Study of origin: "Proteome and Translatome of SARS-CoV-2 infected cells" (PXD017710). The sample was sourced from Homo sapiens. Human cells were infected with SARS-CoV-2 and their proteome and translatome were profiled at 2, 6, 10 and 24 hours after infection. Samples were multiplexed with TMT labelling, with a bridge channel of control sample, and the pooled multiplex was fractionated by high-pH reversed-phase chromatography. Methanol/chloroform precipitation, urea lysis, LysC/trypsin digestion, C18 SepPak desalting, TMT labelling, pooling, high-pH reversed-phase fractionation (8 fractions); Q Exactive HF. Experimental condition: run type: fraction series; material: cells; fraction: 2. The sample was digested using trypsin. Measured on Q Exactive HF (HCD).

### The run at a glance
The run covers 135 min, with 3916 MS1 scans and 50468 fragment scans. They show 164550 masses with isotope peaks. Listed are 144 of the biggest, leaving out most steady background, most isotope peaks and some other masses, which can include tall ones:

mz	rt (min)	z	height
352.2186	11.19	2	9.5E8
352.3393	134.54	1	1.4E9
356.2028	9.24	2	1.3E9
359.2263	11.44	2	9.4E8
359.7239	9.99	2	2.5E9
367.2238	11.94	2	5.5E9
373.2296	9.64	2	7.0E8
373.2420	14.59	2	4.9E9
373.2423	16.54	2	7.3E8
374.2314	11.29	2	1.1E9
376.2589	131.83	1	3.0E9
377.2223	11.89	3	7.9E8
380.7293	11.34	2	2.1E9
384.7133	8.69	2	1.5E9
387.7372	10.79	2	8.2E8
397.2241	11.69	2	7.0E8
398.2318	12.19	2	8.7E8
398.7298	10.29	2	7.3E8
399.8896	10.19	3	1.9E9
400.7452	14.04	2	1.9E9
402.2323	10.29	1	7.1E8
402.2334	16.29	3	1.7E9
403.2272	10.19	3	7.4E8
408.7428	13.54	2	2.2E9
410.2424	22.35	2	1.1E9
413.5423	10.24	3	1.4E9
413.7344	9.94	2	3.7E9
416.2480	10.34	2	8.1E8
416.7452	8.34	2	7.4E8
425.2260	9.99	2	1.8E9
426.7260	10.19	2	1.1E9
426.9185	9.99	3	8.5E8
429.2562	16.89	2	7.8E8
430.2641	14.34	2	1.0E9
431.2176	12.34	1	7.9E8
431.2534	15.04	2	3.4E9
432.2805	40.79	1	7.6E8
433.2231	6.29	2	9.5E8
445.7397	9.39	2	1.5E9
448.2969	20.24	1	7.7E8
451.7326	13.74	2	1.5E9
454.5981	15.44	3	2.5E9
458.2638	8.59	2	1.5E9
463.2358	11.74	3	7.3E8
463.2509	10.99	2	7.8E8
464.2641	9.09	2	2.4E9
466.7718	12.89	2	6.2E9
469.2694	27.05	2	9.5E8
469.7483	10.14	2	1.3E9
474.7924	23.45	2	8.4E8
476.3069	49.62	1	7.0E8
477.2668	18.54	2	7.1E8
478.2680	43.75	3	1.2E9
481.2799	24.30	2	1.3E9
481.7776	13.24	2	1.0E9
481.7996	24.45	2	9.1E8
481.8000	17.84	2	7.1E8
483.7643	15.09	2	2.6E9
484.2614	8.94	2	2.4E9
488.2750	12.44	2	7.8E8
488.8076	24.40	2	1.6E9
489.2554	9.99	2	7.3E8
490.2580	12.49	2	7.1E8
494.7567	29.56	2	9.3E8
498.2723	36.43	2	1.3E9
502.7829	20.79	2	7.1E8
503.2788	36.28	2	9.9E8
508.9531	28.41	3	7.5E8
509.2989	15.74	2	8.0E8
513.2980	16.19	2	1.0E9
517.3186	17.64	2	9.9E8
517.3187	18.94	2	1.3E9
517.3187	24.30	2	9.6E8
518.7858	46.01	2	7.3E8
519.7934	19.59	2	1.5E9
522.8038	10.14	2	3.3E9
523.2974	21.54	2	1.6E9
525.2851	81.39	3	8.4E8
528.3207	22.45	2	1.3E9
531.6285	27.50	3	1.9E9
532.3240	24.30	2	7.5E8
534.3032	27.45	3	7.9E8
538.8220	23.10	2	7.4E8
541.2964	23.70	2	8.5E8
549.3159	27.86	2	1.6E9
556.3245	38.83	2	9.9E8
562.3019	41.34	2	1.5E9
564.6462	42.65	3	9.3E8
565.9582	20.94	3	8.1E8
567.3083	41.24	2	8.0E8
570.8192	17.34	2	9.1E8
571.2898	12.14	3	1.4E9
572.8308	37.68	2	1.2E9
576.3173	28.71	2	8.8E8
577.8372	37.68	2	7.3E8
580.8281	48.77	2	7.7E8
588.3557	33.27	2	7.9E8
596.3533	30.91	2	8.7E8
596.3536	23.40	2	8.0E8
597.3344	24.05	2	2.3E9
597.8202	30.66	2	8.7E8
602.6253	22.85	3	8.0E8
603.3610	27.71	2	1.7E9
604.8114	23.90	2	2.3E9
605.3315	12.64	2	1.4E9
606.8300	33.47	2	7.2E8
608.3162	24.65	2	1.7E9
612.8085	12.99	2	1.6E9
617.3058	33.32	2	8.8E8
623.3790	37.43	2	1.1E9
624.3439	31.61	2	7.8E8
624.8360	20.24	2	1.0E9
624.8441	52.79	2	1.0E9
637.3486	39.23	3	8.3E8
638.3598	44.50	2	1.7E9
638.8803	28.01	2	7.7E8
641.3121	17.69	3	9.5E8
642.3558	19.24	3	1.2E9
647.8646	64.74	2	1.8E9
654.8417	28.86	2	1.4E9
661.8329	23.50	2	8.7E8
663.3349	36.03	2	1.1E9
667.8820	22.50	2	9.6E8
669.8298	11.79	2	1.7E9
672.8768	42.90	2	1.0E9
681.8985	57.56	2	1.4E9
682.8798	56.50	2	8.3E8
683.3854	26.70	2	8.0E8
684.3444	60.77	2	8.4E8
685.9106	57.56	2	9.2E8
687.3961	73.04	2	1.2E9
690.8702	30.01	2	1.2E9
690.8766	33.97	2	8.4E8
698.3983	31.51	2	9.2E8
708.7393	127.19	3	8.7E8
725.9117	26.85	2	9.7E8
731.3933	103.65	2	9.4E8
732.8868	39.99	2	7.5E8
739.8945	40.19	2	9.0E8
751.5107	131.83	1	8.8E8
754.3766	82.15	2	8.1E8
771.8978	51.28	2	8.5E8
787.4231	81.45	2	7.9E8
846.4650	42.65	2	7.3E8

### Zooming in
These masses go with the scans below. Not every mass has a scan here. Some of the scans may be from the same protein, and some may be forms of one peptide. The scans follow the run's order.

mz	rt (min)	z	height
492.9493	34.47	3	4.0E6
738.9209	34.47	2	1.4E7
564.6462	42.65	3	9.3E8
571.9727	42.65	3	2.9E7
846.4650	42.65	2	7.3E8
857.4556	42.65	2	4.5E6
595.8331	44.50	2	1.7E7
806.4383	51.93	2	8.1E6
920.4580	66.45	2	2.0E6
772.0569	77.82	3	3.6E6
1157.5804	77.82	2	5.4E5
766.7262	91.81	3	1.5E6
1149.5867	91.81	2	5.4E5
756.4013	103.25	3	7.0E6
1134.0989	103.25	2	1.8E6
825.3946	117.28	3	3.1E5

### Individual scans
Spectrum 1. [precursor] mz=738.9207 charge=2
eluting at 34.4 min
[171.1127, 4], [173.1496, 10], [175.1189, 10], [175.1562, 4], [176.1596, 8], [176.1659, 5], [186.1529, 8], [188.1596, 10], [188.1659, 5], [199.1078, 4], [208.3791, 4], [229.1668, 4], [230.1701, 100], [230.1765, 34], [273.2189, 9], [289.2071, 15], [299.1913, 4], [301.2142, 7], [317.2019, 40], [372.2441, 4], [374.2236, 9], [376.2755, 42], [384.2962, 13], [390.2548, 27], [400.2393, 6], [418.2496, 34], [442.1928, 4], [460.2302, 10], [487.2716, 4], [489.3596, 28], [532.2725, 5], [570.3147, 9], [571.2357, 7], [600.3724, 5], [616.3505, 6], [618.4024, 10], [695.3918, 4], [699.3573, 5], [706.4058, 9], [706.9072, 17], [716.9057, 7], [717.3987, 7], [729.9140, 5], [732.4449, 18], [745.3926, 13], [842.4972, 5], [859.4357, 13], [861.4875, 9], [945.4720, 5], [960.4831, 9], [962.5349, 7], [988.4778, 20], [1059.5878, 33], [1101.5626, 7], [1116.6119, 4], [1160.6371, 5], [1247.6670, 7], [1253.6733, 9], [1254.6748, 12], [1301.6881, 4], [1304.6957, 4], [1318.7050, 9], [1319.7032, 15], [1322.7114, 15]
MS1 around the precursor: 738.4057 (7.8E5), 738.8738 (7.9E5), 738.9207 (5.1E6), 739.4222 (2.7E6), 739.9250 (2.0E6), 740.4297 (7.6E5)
Best match: [+229.1629]-STPTENELK[+229.1629]
Confidence in the match: 0.99
Matched peaks: {"internal-TP-28": 171.1127, "internal-TP": 199.1078, "intact tag": 230.1701, "a1": 289.2071, "b1": 317.2019, "y1": 376.2755, "a2": 390.2548, "b2-18": 400.2393, "b2": 418.2496, "internal-PTEN": 442.1928, "y2": 489.3596, "internal-PTENE": 571.2357, "b4": 616.3505, "y3": 618.4024, "a5": 717.3987, "precursor-18^2+": 729.9140, "y4": 732.4449, "b5": 745.3926, "b6": 859.4357, "y5": 861.4875, "a7": 960.4831, "y6": 962.5349, "b7": 988.4778, "y7": 1059.5878, "b8": 1101.5626, "y8": 1160.6371}

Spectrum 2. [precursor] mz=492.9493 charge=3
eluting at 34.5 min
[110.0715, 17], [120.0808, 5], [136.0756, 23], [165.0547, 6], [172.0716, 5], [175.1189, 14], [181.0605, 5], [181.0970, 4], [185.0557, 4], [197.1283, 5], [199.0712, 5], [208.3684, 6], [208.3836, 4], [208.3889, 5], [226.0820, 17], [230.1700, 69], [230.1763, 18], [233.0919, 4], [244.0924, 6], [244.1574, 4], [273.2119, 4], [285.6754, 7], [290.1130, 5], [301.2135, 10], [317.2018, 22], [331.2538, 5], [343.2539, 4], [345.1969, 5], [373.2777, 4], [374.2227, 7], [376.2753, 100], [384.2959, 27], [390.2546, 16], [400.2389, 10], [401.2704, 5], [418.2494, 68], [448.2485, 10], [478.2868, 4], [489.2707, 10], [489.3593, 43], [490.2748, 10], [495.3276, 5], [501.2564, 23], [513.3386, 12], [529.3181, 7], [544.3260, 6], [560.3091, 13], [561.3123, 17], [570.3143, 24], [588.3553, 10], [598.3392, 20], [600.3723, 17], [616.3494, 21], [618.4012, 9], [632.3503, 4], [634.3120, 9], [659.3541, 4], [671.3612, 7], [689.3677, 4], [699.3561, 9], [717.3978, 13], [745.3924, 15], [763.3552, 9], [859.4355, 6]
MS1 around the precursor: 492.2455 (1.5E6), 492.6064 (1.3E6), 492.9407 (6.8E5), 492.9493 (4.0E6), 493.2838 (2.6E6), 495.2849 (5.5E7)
The same neutral mass as scan 1, in a different charge state and at about the same time. Shared peaks include scan 1's b1, b2, b4, b5, b6, y1, y2 and y3.
Best match: [+229.1629]-STPTENELK[+229.1629]
Confidence in the match: 0.99
Matched peaks: {"intact tag": 230.1700, "b1": 317.2018, "y1": 376.2753, "a2": 390.2546, "b2-18": 400.2389, "b2": 418.2494, "y2": 489.3593, "a4": 588.3553, "b4-18": 598.3392, "b4": 616.3494, "y3": 618.4012, "a5": 717.3978, "b5": 745.3924, "b6": 859.4355}

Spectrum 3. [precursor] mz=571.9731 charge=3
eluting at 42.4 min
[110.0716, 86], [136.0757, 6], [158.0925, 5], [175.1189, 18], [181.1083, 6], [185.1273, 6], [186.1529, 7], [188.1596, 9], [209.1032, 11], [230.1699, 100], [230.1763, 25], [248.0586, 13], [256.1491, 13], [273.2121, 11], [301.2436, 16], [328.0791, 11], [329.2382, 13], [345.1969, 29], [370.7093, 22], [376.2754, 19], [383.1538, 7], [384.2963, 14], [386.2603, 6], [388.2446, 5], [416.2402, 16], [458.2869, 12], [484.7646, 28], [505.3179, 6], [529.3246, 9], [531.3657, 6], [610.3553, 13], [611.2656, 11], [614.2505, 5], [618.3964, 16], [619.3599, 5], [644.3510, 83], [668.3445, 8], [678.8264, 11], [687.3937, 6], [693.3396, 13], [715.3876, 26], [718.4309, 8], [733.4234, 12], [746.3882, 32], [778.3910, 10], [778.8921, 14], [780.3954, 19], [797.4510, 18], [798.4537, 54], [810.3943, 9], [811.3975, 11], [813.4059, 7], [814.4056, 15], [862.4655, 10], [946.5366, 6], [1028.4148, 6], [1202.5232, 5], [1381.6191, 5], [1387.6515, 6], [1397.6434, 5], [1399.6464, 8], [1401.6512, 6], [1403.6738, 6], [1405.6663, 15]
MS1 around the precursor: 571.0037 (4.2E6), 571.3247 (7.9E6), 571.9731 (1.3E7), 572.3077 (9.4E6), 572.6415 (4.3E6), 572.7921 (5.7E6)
Best match: [+229.1629]-VGGTSDVEVNEK[+229.1629] plus a sodium ion in place of a proton (+21.982 Da), site not determined
Confidence in the match: 0.40
Matched peaks: {"intact tag": 230.1699, "a1": 301.2436, "b1": 329.2382, "y1": 376.2754, "b2": 386.2603, "y6^2+": 484.7646, "y2": 505.3179, "y3": 619.3599, "y11^2+": 693.3396, "y4": 718.4309, "b6": 746.3882}

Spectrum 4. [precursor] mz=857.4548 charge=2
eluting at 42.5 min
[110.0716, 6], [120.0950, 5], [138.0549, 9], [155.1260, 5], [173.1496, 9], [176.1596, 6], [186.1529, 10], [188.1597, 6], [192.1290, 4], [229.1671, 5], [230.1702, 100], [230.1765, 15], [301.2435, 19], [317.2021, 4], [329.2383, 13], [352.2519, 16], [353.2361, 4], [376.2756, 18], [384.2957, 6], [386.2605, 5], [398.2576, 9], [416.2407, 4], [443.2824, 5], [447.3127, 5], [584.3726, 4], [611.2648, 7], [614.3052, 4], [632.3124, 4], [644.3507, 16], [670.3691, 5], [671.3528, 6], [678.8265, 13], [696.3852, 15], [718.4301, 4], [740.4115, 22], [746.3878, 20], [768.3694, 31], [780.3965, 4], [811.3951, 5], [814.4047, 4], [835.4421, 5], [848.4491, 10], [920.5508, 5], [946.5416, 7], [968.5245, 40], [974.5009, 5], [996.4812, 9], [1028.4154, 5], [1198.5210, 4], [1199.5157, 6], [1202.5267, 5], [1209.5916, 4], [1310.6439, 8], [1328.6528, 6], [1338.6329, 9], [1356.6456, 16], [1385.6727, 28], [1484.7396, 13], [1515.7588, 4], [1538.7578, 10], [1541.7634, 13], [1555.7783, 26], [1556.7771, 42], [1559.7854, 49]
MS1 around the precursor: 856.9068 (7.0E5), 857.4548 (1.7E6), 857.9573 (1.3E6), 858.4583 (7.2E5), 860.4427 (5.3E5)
Best match: [+229.1629]-VGGTSDVEVNEK[+229.1629], carrying a sodium ion in place of a proton (+21.982 Da) at an undetermined site
Confidence in the match: 0.90
Matched peaks: {"intact tag": 230.1702, "a1": 301.2435, "b1": 329.2383, "y1": 376.2756, "b2": 386.2605, "b3": 443.2824, "y4": 718.4301, "b6": 746.3878, "precursor-18^2+": 848.4491, "y6": 968.5245, "b8": 996.4812, "b10": 1209.5916, "y10-18": 1310.6439, "y10": 1328.6528, "b11": 1338.6329, "y11": 1385.6727}

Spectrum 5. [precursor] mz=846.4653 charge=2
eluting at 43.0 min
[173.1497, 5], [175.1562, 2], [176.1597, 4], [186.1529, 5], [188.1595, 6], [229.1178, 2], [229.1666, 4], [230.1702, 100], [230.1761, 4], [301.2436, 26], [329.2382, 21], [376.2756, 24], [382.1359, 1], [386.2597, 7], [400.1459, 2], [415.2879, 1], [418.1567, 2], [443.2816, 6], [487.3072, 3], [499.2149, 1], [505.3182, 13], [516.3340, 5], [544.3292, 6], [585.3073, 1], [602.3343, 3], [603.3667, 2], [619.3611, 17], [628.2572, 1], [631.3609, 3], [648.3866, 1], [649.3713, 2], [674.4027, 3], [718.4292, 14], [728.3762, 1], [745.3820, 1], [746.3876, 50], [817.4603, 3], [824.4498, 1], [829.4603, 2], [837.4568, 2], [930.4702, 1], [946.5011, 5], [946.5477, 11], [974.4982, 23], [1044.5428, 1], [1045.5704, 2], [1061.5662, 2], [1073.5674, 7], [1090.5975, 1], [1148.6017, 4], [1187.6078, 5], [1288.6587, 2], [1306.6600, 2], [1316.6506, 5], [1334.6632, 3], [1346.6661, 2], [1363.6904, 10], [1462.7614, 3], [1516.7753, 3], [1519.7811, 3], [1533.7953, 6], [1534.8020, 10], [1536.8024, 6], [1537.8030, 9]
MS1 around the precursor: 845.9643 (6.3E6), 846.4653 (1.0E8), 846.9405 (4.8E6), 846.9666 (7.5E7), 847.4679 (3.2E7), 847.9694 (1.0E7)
Against scan 4, the neutral mass is about 21.98 Da lighter. Recurring here: scan 4's b1, b2, b3, b6, y1 and y4. Moved by the same mass: scan 4's b8 to 974.4982, b10 to 1187.6078, b11 to 1316.6506, y6 to 946.5477, y10 to 1306.6600.
Best match: [+229.1629]-VGGTSDVEVNEK[+229.1629]
Confidence in the match: 0.99
Matched peaks: {"internal-VE": 229.1178, "intact tag": 230.1702, "a1": 301.2436, "b1": 329.2382, "y1": 376.2756, "b2": 386.2597, "a3": 415.2879, "b3": 443.2816, "y2-18": 487.3072, "y2": 505.3182, "a4": 516.3340, "b4": 544.3292, "y3-17": 602.3343, "a5": 603.3667, "y3": 619.3611, "b5": 631.3609, "y4": 718.4292, "b6-18": 728.3762, "b6": 746.3876, "y5-18": 829.4603, "precursor-18^2+": 837.4568, "a8": 946.5011, "y6": 946.5477, "b8": 974.4982, "y7-17": 1044.5428, "a9": 1045.5704, "y7": 1061.5662, "b9": 1073.5674, "y8": 1148.6017, "b10": 1187.6078, "y10-18": 1288.6587, "y10": 1306.6600, "b11": 1316.6506, "y11-17": 1346.6661, "y11": 1363.6904}

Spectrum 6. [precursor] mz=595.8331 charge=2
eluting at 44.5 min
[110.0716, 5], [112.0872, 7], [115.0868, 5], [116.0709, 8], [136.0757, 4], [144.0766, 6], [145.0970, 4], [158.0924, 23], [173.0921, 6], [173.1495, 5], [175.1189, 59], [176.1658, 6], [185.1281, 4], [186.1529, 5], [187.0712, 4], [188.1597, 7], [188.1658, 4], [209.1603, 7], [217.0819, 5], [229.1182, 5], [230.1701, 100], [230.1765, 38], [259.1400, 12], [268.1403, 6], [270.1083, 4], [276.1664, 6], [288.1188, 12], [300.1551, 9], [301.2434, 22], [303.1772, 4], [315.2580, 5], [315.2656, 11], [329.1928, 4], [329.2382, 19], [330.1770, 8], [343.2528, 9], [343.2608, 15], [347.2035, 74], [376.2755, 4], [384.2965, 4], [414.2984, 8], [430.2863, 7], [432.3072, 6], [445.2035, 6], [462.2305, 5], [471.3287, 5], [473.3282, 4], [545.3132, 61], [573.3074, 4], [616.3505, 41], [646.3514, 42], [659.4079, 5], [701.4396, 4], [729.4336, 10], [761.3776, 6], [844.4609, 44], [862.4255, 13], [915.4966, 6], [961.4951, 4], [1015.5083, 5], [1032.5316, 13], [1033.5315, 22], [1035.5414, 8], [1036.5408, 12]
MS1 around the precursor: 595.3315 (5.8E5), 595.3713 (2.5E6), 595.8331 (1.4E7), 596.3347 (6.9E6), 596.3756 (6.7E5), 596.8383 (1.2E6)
Best match: [+229.1629]-VTDALN[+0.9840]ATR
Confidence in the match: 0.99
Matched peaks: {"imm(R-17)": 112.0872, "internal-AT-28": 145.0970, "y1-17": 158.0924, "internal-AT": 173.0921, "y1": 175.1189, "internal-AL": 185.1281, "internal-DA": 187.0712, "internal-TD": 217.0819, "internal-LN[+0.9840]": 229.1182, "intact tag": 230.1701, "y2-17": 259.1400, "internal-TDA-18": 270.1083, "y2": 276.1664, "internal-TDA": 288.1188, "internal-DAL": 300.1551, "a1": 301.2434, "y3-18": 329.1928, "b1": 329.2382, "y3-17": 330.1770, "y3": 347.2035, "b2": 430.2863, "y4-17": 445.2035, "y4": 462.2305, "b3": 545.3132, "b4": 616.3505, "y6": 646.3514, "a5": 701.4396, "b5": 729.4336, "y7": 761.3776, "b6": 844.4609, "y8": 862.4255, "b7": 915.4966}

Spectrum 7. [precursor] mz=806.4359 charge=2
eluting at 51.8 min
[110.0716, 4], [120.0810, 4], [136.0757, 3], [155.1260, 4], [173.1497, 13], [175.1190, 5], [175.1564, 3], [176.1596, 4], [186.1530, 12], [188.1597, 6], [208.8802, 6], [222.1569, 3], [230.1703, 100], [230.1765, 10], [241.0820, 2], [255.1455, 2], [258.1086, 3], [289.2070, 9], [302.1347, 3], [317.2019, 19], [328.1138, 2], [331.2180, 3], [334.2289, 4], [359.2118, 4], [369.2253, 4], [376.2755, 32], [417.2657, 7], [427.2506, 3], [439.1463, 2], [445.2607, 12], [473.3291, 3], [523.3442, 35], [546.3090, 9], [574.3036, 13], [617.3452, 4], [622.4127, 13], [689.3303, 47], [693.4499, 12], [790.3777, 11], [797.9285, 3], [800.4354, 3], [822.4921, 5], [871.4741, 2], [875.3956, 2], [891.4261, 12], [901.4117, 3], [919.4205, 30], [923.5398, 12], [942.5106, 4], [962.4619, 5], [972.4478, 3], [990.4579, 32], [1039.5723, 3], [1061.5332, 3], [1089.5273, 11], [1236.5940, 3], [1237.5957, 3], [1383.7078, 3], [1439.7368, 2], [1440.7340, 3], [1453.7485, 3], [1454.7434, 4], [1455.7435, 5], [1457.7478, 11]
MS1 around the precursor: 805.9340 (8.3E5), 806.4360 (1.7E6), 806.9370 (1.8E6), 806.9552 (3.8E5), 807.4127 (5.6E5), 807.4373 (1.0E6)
Best match: [+229.1629]-SQEDTEAVFK[+229.1629]
Confidence in the match: 0.99
Matched peaks: {"imm(F)": 120.0810, "intact tag": 230.1703, "internal-QE": 258.1086, "a1": 289.2070, "internal-TEA": 302.1347, "b1": 317.2019, "y1": 376.2755, "a2": 417.2657, "b2-18": 427.2506, "b2": 445.2607, "y2": 523.3442, "a3": 546.3090, "b3": 574.3036, "y3": 622.4127, "b4": 689.3303, "y4": 693.4499, "b5": 790.3777, "precursor-17^2+": 797.9285, "y5": 822.4921, "a6": 891.4261, "b6-18": 901.4117, "b6": 919.4205, "y6": 923.5398, "a7": 962.4619, "b7-18": 972.4478, "b7": 990.4579, "a8": 1061.5332, "b8": 1089.5273, "b9": 1236.5940, "b9 isotope": 1237.5957}

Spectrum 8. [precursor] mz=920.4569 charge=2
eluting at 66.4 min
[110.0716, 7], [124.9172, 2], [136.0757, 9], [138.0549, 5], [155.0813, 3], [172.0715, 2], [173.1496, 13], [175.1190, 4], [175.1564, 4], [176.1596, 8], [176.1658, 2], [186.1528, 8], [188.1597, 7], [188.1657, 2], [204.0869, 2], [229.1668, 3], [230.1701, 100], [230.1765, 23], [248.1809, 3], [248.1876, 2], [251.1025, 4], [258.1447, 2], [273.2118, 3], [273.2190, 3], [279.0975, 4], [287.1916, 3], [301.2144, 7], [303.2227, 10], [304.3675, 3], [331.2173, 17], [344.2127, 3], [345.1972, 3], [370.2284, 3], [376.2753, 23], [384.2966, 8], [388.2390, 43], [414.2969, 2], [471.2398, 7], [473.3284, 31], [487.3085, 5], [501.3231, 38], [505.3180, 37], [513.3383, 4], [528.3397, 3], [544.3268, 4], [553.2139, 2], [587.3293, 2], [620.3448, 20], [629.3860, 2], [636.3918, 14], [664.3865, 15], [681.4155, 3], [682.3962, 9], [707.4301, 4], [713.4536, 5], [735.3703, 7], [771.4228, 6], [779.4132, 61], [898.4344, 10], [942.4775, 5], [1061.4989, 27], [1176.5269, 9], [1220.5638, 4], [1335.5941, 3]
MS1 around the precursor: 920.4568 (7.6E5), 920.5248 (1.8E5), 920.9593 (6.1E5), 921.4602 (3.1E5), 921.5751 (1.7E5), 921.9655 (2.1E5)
Best match: [+229.1629]-TGLYN[+0.9840]YYDDEK[+229.1629]
Confidence in the match: 0.99
Matched peaks: {"imm(Y)": 136.0757, "intact tag": 230.1701, "internal-YN[+0.9840]-28": 251.1025, "internal-YN[+0.9840]": 279.0975, "a1": 303.2227, "b1": 331.2173, "b2-18": 370.2284, "y1": 376.2753, "b2": 388.2390, "a3": 473.3284, "y2-18": 487.3085, "b3": 501.3231, "y2": 505.3180, "y3": 620.3448, "a4": 636.3918, "b4": 664.3865, "y4": 735.3703, "b5": 779.4132, "y5": 898.4344, "b6": 942.4775, "y6": 1061.4989, "y7": 1176.5269, "b8": 1220.5638, "b9": 1335.5941}

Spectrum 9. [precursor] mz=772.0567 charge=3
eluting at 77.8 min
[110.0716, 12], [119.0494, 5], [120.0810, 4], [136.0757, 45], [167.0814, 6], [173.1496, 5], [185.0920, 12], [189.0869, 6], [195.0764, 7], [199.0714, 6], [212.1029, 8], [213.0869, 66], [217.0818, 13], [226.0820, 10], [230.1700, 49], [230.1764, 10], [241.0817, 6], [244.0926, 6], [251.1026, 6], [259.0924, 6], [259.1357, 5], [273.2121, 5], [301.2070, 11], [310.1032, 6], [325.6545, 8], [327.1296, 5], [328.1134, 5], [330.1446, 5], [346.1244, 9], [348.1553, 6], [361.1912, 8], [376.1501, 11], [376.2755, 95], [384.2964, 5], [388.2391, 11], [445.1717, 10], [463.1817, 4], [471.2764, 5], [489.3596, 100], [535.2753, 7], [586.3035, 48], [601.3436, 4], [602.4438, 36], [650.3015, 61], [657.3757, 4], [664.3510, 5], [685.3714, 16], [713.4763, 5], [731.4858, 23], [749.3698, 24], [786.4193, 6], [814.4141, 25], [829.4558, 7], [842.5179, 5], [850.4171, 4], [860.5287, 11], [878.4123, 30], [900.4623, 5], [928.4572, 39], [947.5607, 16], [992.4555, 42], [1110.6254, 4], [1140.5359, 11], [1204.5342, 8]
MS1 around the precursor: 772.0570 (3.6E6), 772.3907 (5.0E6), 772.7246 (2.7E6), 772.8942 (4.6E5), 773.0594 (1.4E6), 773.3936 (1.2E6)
Best match: [+229.1629]-ASM[+15.9949]DVENPDYSEEILK[+229.1629]
Confidence in the match: 0.99
Matched peaks: {"imm(Y)": 136.0757, "internal-PD-28": 185.0920, "internal-SE-28": 189.0869, "internal-SE-18": 199.0714, "internal-NP": 212.1029, "internal-PD": 213.0869, "internal-SE": 217.0818, "internal-EN-18": 226.0820, "intact tag": 230.1700, "internal-EE-18": 241.0817, "internal-EN": 244.0926, "internal-YS": 251.1026, "internal-EE": 259.0924, "a1": 273.2121, "b1": 301.2070, "internal-NPD": 327.1296, "internal-SEE-18": 328.1134, "internal-SEE": 346.1244, "internal-PDY": 376.1501, "y1": 376.2755, "b2": 388.2391, "internal-PDYS": 463.1817, "b3-64": 471.2764, "y2": 489.3596, "b3": 535.2753, "b4-64": 586.3035, "y3": 602.4438, "b4": 650.3015, "b5-64": 685.3714, "y4-18": 713.4763, "y4": 731.4858, "b5": 749.3698, "b6-64": 814.4141, "y5-18": 842.5179, "a6": 850.4171, "y5": 860.5287, "b6": 878.4123, "b7-64": 928.4572, "y6": 947.5607, "b7": 992.4555, "y7": 1110.6254, "b9-64": 1140.5359, "b9": 1204.5342}

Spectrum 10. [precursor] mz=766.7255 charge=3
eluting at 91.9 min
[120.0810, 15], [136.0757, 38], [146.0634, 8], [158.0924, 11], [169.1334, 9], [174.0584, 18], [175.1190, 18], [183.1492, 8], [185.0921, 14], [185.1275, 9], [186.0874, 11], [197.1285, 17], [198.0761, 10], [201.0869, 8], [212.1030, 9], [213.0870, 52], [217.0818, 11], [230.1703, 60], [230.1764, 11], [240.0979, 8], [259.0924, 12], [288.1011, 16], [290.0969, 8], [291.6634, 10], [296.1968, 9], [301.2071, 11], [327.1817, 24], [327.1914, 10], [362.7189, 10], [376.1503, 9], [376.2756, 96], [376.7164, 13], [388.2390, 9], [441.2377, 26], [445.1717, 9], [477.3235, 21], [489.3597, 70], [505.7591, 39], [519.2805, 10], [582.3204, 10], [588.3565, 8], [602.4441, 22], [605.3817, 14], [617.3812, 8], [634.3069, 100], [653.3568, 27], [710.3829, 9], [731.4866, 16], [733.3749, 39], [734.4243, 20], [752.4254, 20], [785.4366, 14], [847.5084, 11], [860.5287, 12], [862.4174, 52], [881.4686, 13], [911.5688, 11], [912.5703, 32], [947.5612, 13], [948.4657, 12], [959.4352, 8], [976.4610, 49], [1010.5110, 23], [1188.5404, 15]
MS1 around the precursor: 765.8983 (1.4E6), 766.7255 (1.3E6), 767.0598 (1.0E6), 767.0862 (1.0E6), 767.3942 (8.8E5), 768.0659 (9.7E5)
Relative to scan 9, this peptide measures about 15.99 Da lighter. Recurring here: that scan's b1, b2, y1, y2, y3, y4, y5 and y6. Moved by the same mass: that scan's b3 to 519.2805, b4 to 634.3069, b5 to 733.3749, b6 to 862.4174, b7 to 976.4610.
Best match: [+229.1629]-ASMDVENPDYSEEILK[+229.1629]
Confidence in the match: 0.99
Matched peaks: {"imm(Y)": 136.0757, "internal-PD-28": 185.0921, "internal-NP": 212.1030, "internal-PD": 213.0870, "internal-SE": 217.0818, "intact tag": 230.1703, "internal-EE": 259.0924, "b1": 301.2071, "internal-PDY": 376.1503, "y1": 376.2756, "b2": 388.2390, "y2": 489.3597, "b3": 519.2805, "y3": 602.4441, "b4": 634.3069, "y4": 731.4866, "b5": 733.3749, "y5": 860.5287, "b6": 862.4174, "y6": 947.5612, "a7": 948.4657, "b7-17": 959.4352, "b7": 976.4610, "b9": 1188.5404}
Likely co-fragmented peptide: [+229.1629]-HSQAVEELAEQLEQTK[+229.1629], 3+, precursor 766.75. Ions: y2 477.3235, b3 582.3204, y3 605.3817, b4 653.3568, y4 734.4243, b5 752.4254, y5 847.5084, b6 881.4686, b7 1010.5110

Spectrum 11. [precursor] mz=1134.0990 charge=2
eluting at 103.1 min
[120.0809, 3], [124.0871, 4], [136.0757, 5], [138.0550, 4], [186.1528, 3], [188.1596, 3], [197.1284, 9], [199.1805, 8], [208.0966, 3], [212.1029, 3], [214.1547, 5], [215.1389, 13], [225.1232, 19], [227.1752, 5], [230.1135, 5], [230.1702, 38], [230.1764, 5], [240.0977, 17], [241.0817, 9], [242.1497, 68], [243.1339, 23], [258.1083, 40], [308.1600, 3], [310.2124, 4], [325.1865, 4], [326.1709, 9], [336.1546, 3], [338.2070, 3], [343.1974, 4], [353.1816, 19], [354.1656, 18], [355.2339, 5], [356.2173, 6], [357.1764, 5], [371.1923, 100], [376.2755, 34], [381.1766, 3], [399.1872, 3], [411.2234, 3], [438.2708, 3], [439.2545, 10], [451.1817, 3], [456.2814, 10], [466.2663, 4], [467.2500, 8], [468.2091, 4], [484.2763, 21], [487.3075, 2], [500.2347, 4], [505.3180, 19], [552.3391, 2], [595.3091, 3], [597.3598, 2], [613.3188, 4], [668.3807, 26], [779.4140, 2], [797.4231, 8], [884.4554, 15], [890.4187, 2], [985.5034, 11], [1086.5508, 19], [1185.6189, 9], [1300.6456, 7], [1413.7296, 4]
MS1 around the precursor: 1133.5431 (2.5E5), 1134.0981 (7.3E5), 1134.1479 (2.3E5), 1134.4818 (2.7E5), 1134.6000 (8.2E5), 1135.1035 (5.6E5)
Best match: IQEIIEQLDVTTSEYEK[+229.1629]
Confidence in the match: 0.99
Matched peaks: {"imm(Y)": 136.0757, "internal-II-28": 199.1805, "a2": 214.1547, "internal-EI-28": 215.1389, "b2-17": 225.1232, "internal-II": 227.1752, "internal-QE-28": 230.1135, "intact tag": 230.1702, "internal-QE-18": 240.0977, "b2": 242.1497, "internal-EI": 243.1339, "internal-QE": 258.1083, "internal-EII-18": 338.2070, "a3": 343.1974, "b3-18": 353.1816, "b3-17": 354.1656, "internal-EII": 356.2173, "internal-QLD": 357.1764, "b3": 371.1923, "y1": 376.2755, "a4": 456.2814, "b4-18": 466.2663, "b4-17": 467.2500, "b4": 484.2763, "y2-18": 487.3075, "y2": 505.3180, "b5": 597.3598, "y3": 668.3807, "y4-18": 779.4140, "y4": 797.4231, "y5": 884.4554, "y6": 985.5034, "y7": 1086.5508, "y8": 1185.6189, "y9": 1300.6456, "y10": 1413.7296}

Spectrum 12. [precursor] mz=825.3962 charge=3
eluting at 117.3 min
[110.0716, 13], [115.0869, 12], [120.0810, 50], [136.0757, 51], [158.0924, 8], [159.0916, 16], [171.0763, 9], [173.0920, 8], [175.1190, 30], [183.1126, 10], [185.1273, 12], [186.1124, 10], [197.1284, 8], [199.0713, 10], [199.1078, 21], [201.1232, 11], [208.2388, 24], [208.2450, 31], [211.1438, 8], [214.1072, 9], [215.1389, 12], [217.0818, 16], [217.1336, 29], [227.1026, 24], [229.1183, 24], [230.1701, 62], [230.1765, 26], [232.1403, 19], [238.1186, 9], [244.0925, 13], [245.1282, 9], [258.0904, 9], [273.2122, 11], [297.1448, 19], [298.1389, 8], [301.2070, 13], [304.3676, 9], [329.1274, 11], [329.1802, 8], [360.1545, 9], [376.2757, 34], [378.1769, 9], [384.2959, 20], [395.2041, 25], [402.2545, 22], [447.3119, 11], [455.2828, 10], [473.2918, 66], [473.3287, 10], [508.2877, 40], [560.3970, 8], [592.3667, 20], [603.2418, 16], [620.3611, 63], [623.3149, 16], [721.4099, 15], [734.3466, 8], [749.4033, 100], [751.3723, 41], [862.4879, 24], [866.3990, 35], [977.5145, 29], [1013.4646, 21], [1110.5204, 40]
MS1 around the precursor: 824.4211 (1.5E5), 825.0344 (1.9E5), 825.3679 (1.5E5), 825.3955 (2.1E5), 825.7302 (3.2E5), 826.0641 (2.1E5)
Best match: [+229.1629]-ATAFELDTDGNPFDQDIYGR
Confidence in the match: 0.99
Matched peaks: {"imm(F)": 120.0810, "imm(Y)": 136.0757, "y1-17": 158.0924, "internal-TA": 173.0920, "y1": 175.1190, "internal-DT-18": 199.0713, "internal-LD-28": 201.1232, "internal-DT": 217.0818, "internal-PF-28": 217.1336, "internal-LD": 229.1183, "intact tag": 230.1701, "y2": 232.1403, "internal-DQ": 244.0925, "internal-PF": 245.1282, "a1": 273.2122, "b1": 301.2070, "internal-PFD": 360.1545, "y3-17": 378.1769, "y3": 395.2041, "b2": 402.2545, "b3-18": 455.2828, "b3": 473.2918, "y4": 508.2877, "a4": 592.3667, "internal-PFDQD": 603.2418, "b4": 620.3611, "y5": 623.3149, "a5": 721.4099, "y6-17": 734.3466, "b5": 749.4033, "y6": 751.3723, "b6": 862.4879, "y7": 866.3990, "b7": 977.5145, "y8": 1013.4646, "y9": 1110.5204}

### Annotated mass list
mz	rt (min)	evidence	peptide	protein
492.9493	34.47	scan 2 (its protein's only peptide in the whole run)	[+229.1629]-STPTENELK[+229.1629]	TRAPPC2L (rests on one peptide)
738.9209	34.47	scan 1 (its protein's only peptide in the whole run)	[+229.1629]-STPTENELK[+229.1629]	TRAPPC2L (rests on one peptide)
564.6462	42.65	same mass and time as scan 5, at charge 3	[+229.1629]-VGGTSDVEVNEK[+229.1629]	HSPD1
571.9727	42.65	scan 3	[+229.1629]-VGGTSDVEVNEK[+229.1629] and a sodium ion in place of a proton (+21.982 Da), position not fixed by the fragments (only a guess)	HSPD1, if the peptide is right
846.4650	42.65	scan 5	[+229.1629]-VGGTSDVEVNEK[+229.1629]	HSPD1
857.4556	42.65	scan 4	[+229.1629]-VGGTSDVEVNEK[+229.1629] and a sodium ion in place of a proton (+21.982 Da), position not fixed by the fragments	HSPD1
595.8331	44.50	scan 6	[+229.1629]-VTDALN[+0.9840]ATR	HSPD1
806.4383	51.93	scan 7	[+229.1629]-SQEDTEAVFK[+229.1629]	UTP6
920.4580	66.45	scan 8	[+229.1629]-TGLYN[+0.9840]YYDDEK[+229.1629]	SERPINH1
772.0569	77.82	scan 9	[+229.1629]-ASM[+15.9949]DVENPDYSEEILK[+229.1629]	UTP6
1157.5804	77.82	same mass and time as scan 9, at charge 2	[+229.1629]-ASM[+15.9949]DVENPDYSEEILK[+229.1629]	UTP6
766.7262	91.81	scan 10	[+229.1629]-ASMDVENPDYSEEILK[+229.1629]	UTP6
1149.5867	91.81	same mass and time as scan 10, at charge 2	[+229.1629]-ASMDVENPDYSEEILK[+229.1629]	UTP6
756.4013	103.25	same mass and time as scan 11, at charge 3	IQEIIEQLDVTTSEYEK[+229.1629]	HSPD1
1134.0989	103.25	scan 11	IQEIIEQLDVTTSEYEK[+229.1629]	HSPD1
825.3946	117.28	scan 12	[+229.1629]-ATAFELDTDGNPFDQDIYGR	SERPINH1

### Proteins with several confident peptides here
- Scans 4, 5, 6 and 11: 3 peptides of 60 kDa heat shock protein, mitochondrial (HSPD1, P10809). These scans cover residues 371-387, 406-417 and 421-429 of its 573 residues. Scan 3 may belong here too.
- Scans 7, 9 and 10: 2 peptides of U3 small nucleolar RNA-associated protein 6 homolog (UTP6, Q9NYH9). These scans cover residues 203-218 and 453-462 of its 597 residues.
- Scans 8 and 12: 2 peptides of Serpin H1 (SERPINH1, P50454). These scans cover residues 240-250 and 354-373 of its 418 residues.